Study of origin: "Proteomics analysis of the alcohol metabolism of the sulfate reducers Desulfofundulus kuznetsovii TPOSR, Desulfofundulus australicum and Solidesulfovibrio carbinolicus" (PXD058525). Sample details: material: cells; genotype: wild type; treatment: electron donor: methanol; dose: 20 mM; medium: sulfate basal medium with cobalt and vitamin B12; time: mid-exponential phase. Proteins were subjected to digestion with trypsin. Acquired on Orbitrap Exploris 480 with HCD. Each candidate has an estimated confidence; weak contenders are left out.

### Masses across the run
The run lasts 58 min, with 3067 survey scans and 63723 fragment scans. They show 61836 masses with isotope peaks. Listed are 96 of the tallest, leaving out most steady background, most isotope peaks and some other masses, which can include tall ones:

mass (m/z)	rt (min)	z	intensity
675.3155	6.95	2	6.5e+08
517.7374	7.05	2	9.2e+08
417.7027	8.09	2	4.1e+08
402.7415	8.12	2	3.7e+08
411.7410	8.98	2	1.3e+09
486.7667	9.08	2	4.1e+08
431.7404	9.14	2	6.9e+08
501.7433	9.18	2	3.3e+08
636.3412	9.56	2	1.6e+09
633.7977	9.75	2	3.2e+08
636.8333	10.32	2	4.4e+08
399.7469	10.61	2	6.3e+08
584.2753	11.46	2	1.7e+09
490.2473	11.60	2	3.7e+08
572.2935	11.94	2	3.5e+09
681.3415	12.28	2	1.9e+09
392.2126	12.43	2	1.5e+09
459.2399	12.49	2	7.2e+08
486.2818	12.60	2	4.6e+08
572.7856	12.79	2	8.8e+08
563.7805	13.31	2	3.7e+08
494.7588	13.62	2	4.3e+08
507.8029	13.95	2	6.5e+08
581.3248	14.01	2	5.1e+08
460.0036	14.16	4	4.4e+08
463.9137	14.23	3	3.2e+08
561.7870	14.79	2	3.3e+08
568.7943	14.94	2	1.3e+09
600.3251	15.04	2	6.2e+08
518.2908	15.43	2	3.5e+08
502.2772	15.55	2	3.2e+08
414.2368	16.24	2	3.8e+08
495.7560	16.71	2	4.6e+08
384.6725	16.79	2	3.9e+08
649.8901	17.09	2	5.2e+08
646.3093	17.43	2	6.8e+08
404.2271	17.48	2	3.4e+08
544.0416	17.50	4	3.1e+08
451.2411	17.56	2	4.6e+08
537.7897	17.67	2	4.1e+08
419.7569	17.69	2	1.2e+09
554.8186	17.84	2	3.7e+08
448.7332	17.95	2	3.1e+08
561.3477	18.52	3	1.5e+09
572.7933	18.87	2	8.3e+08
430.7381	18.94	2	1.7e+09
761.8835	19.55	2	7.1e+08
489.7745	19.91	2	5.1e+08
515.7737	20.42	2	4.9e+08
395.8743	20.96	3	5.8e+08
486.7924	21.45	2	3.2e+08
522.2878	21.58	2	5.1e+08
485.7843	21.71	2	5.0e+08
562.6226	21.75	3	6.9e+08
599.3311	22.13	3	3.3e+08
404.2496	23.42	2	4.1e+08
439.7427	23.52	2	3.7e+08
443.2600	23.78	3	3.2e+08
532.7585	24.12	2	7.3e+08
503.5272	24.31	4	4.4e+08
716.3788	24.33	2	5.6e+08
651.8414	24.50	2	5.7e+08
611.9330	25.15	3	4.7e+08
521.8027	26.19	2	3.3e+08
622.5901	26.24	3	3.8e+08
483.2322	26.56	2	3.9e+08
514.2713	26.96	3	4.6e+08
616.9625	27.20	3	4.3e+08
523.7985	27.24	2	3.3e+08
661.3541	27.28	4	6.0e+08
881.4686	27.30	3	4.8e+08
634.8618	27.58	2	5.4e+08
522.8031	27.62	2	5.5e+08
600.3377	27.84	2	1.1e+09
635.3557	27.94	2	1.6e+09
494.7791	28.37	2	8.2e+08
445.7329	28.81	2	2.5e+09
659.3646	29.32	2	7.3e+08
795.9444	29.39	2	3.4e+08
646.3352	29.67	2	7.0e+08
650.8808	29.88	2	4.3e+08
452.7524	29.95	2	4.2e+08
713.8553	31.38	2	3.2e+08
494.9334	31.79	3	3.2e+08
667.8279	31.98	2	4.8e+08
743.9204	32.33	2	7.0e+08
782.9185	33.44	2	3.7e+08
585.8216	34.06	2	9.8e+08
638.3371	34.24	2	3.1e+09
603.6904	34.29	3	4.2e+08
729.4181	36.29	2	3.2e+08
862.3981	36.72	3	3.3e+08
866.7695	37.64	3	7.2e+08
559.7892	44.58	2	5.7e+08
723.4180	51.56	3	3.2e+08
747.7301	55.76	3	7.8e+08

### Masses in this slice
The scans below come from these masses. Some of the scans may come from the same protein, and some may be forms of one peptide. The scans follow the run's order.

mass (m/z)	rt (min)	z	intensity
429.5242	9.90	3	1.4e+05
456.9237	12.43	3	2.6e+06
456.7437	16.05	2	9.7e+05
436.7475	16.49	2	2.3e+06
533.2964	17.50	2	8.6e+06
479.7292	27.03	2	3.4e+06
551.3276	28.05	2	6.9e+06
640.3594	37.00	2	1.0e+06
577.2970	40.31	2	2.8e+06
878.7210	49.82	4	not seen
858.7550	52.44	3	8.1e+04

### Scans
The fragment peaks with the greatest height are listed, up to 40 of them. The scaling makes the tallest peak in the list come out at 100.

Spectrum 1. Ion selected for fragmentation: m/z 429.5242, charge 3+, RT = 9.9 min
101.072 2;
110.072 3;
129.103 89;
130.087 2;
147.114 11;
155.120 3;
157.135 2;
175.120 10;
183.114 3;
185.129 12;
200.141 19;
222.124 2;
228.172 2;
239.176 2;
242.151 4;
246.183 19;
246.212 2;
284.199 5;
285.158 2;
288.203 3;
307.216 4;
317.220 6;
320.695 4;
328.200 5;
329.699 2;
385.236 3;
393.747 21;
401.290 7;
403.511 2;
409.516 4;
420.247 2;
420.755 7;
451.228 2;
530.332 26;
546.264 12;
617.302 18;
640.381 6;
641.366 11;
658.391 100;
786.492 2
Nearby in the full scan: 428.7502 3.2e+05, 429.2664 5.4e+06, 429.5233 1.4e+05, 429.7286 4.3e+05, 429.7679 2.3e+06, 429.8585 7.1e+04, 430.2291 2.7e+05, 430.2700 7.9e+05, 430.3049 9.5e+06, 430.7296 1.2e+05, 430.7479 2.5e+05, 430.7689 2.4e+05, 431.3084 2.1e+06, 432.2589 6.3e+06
Candidates, best first: no peptide assigned

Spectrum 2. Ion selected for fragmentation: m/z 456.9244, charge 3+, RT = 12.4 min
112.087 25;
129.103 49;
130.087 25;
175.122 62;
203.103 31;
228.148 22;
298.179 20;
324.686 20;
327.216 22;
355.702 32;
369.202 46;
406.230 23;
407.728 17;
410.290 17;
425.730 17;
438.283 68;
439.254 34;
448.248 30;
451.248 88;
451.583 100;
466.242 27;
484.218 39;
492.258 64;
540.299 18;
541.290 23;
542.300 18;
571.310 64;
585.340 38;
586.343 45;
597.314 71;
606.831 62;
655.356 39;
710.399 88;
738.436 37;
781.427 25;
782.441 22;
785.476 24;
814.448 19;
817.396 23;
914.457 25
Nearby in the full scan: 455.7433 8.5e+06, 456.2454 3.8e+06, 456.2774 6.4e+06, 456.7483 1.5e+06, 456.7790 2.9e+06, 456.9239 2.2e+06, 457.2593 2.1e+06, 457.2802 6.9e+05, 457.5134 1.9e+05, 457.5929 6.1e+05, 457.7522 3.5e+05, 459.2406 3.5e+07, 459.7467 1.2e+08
Candidates, best first:
  RAPLPGERPYGR	99%
Peak annotations:
175.122	y(1)
492.258	y(4)
324.686	y(5)++
466.242	y(8)++
571.310	y(10)++
606.831	y(11)++
228.148	b(2)
438.283	b(4)
439.254	b(8)++
817.396	y(7)-NH3
914.457	y(8)-NH3
410.290	a(4)
451.248	precursor-NH3+++
112.087	imm(R-NH3)
451.583	precursor-NH3+++ isotope

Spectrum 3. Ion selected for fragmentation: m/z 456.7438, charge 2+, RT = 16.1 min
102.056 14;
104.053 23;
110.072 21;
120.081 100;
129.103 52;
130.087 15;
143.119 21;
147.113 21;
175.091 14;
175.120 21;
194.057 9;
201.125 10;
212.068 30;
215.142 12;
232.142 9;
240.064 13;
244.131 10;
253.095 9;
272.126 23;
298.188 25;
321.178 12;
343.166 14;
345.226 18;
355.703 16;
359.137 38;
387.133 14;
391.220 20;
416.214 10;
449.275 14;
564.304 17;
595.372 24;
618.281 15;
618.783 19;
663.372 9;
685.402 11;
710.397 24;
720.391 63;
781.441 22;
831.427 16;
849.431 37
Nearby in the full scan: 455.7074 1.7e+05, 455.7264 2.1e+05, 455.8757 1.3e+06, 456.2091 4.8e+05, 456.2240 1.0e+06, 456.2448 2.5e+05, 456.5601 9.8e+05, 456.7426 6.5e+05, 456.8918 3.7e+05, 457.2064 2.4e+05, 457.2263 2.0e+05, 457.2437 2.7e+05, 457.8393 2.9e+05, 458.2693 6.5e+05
Candidates, best first:
  MADHLLGR	99%
Peak annotations:
175.120	y(1)
232.142	y(2)
345.226	y(3)
595.372	y(5)
298.188	y(5)++
710.397	y(6)
355.703	y(6)++
781.441	y(7)
391.220	y(7)++
175.091	a(2)
104.053	imm(M)
110.072	imm(H)

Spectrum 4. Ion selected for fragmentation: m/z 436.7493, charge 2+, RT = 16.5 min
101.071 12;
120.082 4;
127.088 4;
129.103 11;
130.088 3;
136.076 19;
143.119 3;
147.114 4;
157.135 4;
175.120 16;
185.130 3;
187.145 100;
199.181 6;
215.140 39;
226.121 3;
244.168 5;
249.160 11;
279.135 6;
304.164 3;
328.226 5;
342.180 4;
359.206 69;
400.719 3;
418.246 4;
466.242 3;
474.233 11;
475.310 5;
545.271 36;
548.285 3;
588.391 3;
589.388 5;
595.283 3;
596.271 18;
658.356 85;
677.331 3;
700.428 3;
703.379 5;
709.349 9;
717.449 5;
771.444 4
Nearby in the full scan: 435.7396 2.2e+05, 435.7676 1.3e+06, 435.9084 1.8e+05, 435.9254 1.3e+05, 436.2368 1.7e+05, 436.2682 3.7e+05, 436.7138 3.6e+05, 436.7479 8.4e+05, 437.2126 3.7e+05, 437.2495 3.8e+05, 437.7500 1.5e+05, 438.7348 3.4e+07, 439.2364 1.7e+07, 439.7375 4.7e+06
Candidates, best first:
  TLLADPSR	99%
Peak annotations:
175.120	y(1)
359.206	y(3)
474.233	y(4)
545.271	y(5)
658.356	y(6)
771.444	y(7)
215.140	b(2)
328.226	b(3)
342.180	y(3)-NH3
187.145	a(2)
157.135	int LA-CO
185.130	int LA

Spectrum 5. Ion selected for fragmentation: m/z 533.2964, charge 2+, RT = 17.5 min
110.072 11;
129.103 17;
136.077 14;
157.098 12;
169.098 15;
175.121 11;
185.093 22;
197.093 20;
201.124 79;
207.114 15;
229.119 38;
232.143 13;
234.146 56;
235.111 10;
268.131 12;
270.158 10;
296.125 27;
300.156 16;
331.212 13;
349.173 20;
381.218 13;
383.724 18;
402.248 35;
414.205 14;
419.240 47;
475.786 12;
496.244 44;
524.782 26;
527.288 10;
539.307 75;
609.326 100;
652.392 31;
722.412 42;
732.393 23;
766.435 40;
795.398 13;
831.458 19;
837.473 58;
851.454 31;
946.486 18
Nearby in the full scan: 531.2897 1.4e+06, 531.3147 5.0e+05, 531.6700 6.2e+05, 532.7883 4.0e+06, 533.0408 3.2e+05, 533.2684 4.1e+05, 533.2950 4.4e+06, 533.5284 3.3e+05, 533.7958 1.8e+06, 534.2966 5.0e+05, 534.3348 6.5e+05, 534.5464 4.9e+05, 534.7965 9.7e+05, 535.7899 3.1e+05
Candidates, best first:
  DIANLHAVGR	99%
Peak annotations:
175.121	y(1)
232.143	y(2)
331.212	y(3)
402.248	y(4)
539.307	y(5)
270.158	y(5)++
652.392	y(6)
766.435	y(7)
383.724	y(7)++
837.473	y(8)
419.240	y(8)++
475.786	y(9)++
229.119	b(2)
300.156	b(3)
414.205	b(4)
527.288	b(5)
201.124	a(2)
524.782	precursor-NH3++
129.103	int VG-CO
157.098	int VG
110.072	imm(H)

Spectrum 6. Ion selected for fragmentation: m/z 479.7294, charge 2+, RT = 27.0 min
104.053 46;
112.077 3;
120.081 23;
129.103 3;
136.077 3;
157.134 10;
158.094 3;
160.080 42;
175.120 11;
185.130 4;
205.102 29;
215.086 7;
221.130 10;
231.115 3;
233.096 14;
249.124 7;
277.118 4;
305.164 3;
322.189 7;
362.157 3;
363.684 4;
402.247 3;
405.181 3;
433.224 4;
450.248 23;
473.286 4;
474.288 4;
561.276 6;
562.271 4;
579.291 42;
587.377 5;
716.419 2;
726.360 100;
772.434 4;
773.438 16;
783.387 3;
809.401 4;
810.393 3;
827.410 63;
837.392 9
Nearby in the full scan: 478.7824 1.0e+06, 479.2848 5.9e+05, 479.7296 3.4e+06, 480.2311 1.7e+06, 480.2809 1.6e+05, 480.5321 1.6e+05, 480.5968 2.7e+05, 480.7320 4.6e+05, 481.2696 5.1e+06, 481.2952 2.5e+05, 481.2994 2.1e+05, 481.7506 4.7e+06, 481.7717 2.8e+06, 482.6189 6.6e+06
Candidates, best first:
  MTFEQFR	99%
Peak annotations:
175.120	y(1)
322.189	y(2)
450.248	y(3)
579.291	y(4)
726.360	y(5)
363.684	y(5)++
827.410	y(6)
233.096	b(2)
158.094	y(1)-NH3
305.164	y(2)-NH3
433.224	y(3)-NH3
561.276	y(4)-H2O
562.271	y(4)-NH3
809.401	y(6)-H2O
215.086	b(2)-H2O
362.157	b(3)-H2O
205.102	a(2)
221.130	int TF-CO
231.115	int TF-H2O
249.124	int TF
277.118	int FE
405.181	int FEQ
104.053	imm(M)
120.081	imm(F)

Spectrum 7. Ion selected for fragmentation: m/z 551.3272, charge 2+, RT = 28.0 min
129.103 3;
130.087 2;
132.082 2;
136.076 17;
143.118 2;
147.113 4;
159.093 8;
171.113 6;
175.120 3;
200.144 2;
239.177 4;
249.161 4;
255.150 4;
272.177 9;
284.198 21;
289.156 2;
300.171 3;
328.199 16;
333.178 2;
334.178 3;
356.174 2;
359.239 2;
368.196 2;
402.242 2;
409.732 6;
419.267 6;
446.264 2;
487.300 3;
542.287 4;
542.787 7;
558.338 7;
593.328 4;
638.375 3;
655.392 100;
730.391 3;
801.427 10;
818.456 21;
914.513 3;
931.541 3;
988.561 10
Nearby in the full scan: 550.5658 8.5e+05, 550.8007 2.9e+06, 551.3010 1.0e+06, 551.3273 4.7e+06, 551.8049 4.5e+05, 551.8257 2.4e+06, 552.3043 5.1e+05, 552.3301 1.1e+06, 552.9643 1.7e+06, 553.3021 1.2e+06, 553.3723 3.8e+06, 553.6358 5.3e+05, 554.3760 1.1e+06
Candidates, best first:
  LGLYPAQALR	99%
Peak annotations:
175.120	y(1)
359.239	y(3)
487.300	y(4)
558.338	y(5)
655.392	y(6)
328.199	y(6)++
818.456	y(7)
409.732	y(7)++
931.541	y(8)
988.561	y(9)
171.113	b(2)
284.198	b(3)
801.427	y(7)-NH3
914.513	y(8)-NH3
143.118	a(2)
334.178	int GLY
368.196	int PAQA
136.076	imm(Y)
Looks chimeric with: WLAHFLGEK, charge 2, m/z 550.80; its peaks: y(1) 147.113, b(2) 300.171, y(3) 333.178, y(4) 446.264, y(5) 593.328, y(6) 730.391

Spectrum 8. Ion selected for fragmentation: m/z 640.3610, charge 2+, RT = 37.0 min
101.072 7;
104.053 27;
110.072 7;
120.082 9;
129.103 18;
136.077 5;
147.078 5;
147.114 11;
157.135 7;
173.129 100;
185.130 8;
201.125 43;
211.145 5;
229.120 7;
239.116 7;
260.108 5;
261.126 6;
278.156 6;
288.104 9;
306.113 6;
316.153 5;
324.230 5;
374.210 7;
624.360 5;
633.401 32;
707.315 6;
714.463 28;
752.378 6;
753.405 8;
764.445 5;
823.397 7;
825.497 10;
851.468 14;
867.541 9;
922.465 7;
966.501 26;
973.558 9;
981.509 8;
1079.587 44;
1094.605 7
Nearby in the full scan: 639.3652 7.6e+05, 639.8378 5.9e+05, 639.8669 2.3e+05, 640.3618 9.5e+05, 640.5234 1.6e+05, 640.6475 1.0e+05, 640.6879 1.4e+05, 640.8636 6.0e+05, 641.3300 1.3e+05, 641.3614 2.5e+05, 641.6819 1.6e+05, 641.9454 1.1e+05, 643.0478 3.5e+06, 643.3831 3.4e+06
Candidates, best first:
  TVLDSMPYILK	90%
Peak annotations:
147.114	y(1)
633.401	y(5)
764.445	y(6)
851.468	y(7)
966.501	y(8)
1079.587	y(9)
201.125	b(2)
129.103	y(1)-H2O
374.210	y(6)-NH3++
173.129	a(2)
229.120	int LD
261.126	int PY
316.153	int LDS
104.053	imm(M)
136.077	imm(Y)

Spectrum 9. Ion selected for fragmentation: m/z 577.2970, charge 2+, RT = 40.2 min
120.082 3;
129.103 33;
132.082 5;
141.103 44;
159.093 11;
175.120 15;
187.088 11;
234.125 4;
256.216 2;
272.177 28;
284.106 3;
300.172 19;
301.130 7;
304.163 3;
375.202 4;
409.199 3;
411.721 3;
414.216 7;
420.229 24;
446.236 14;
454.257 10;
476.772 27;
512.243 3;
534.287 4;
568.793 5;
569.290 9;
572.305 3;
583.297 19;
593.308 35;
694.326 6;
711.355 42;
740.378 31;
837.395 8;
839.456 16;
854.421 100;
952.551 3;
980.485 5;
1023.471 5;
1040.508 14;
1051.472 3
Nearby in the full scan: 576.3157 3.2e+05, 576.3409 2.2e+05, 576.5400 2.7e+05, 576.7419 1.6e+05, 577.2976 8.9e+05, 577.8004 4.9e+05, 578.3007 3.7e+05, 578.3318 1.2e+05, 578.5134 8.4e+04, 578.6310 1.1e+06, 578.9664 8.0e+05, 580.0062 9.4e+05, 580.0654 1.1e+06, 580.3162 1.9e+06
Candidates, best first:
  LWNFFAAER	99%
Peak annotations:
175.120	y(1)
304.163	y(2)
375.202	y(3)
446.236	y(4)
593.308	y(5)
740.378	y(6)
854.421	y(7)
1040.508	y(8)
300.172	b(2)
414.216	b(3)
837.395	y(7)-NH3
1023.471	y(8)-NH3
512.243	y(8)-NH3++
272.177	a(2)
301.130	int WN
120.082	imm(F)
159.093	imm(W)

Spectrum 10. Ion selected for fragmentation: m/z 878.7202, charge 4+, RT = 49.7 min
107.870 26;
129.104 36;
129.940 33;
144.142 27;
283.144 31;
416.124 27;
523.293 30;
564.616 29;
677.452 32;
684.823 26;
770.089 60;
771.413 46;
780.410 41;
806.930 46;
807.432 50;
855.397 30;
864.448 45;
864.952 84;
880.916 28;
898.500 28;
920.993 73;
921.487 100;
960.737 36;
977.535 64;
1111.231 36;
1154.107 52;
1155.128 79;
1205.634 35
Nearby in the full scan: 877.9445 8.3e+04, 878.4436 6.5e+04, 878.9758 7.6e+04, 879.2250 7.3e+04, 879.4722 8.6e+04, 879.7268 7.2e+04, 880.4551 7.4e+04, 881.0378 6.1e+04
Candidates, best first:
  EITPAHVVWTAPANALLDALDSDAPRLPTVAMR	60%
Peak annotations:
771.413	y(14)++
806.930	y(15)++
864.448	y(16)++
920.993	y(17)++
977.535	y(18)++
1154.107	y(22)++
1205.634	b(11)
283.144	int PAN
807.432	y(15)++ isotope
864.952	y(16)++ isotope
921.487	y(17)++ isotope

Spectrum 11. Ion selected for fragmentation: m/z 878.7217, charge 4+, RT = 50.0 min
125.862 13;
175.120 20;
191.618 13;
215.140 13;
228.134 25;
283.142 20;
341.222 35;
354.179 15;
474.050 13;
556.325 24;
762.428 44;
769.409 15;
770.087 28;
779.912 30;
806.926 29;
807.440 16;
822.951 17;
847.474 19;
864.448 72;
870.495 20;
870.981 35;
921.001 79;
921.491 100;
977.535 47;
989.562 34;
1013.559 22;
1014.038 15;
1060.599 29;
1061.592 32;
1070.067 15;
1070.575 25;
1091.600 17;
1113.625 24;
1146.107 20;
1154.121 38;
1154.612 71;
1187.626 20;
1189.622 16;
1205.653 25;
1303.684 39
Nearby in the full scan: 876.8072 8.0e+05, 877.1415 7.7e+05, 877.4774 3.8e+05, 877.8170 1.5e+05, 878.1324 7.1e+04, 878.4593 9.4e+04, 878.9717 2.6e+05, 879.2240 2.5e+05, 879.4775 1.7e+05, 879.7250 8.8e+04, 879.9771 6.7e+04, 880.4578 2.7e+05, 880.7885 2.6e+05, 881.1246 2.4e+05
Candidates, best first:
  EITPAHVVWTAPANALLDALDSDAPRLPTVAMR	90%
Peak annotations:
175.120	y(1)
556.325	y(10)++
806.926	y(15)++
864.448	y(16)++
921.001	y(17)++
977.535	y(18)++
1070.067	y(20)++
1154.121	y(22)++
1189.622	y(23)++
847.474	b(8)
1205.653	b(11)
779.912	b(15)++
1187.626	b(11)-H2O
215.140	a(2)
283.142	int PAN
354.179	int APAN
1070.575	y(20)++ isotope

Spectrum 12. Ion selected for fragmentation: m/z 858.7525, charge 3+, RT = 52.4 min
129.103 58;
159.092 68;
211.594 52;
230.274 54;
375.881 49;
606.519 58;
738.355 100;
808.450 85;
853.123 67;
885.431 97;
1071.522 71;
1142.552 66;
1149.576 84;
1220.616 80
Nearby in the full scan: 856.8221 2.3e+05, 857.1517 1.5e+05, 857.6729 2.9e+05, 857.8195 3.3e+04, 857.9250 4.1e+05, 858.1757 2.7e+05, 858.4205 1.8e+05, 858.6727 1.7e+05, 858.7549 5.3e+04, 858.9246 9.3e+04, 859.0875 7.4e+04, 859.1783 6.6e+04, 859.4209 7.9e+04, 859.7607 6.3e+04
Candidates, best first:
  FIRPFFPEDAPDAWFSTMFPR	90%
Peak annotations:
738.355	y(6)
885.431	y(7)
1071.522	y(8)
1142.552	y(9)
808.450	b(6)
1149.576	b(9)
1220.616	b(10)
159.092	imm(W)

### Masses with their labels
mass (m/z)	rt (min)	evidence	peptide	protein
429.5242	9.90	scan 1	unknown	-
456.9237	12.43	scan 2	RAPLPGERPYGR	Protoporphyrinogen oxidase (A0A4P6I568)
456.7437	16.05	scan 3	MADHLLGR	Protoporphyrinogen oxidase (A0A4P6I568)
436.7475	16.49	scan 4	TLLADPSR	Protoporphyrinogen oxidase (A0A4P6I568)
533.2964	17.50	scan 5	DIANLHAVGR	Protoporphyrinogen oxidase (A0A4P6I568)
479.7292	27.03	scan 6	MTFEQFR	Protoporphyrinogen oxidase (A0A4P6I568)
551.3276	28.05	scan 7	LGLYPAQALR	Protoporphyrinogen oxidase (A0A4P6I568)
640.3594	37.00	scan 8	TVLDSMPYILK	Protoporphyrinogen oxidase (A0A4P6I568)
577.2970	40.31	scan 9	LWNFFAAER	Protoporphyrinogen oxidase (A0A4P6I568)
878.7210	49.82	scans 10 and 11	EITPAHVVWTAPANALLDALDSDAPRLPTVAMR	Protoporphyrinogen oxidase (A0A4P6I568)
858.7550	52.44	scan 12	FIRPFFPEDAPDAWFSTMFPR	Protoporphyrinogen oxidase (A0A4P6I568)

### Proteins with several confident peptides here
- Scans 2, 3, 4, 5, 6, 7, 8, 9, 11 and 12: 10 peptides of Protoporphyrinogen oxidase (C3Y92_18930, A0A4P6I568, Solidesulfovibrio carbinolicus). These scans cover residues 254-286, 362-371, 402-411, 430-437, 483-491, 498-508, 527-545, 687-707 and 771-778 of its 795 residues. Scan 10 may belong here too.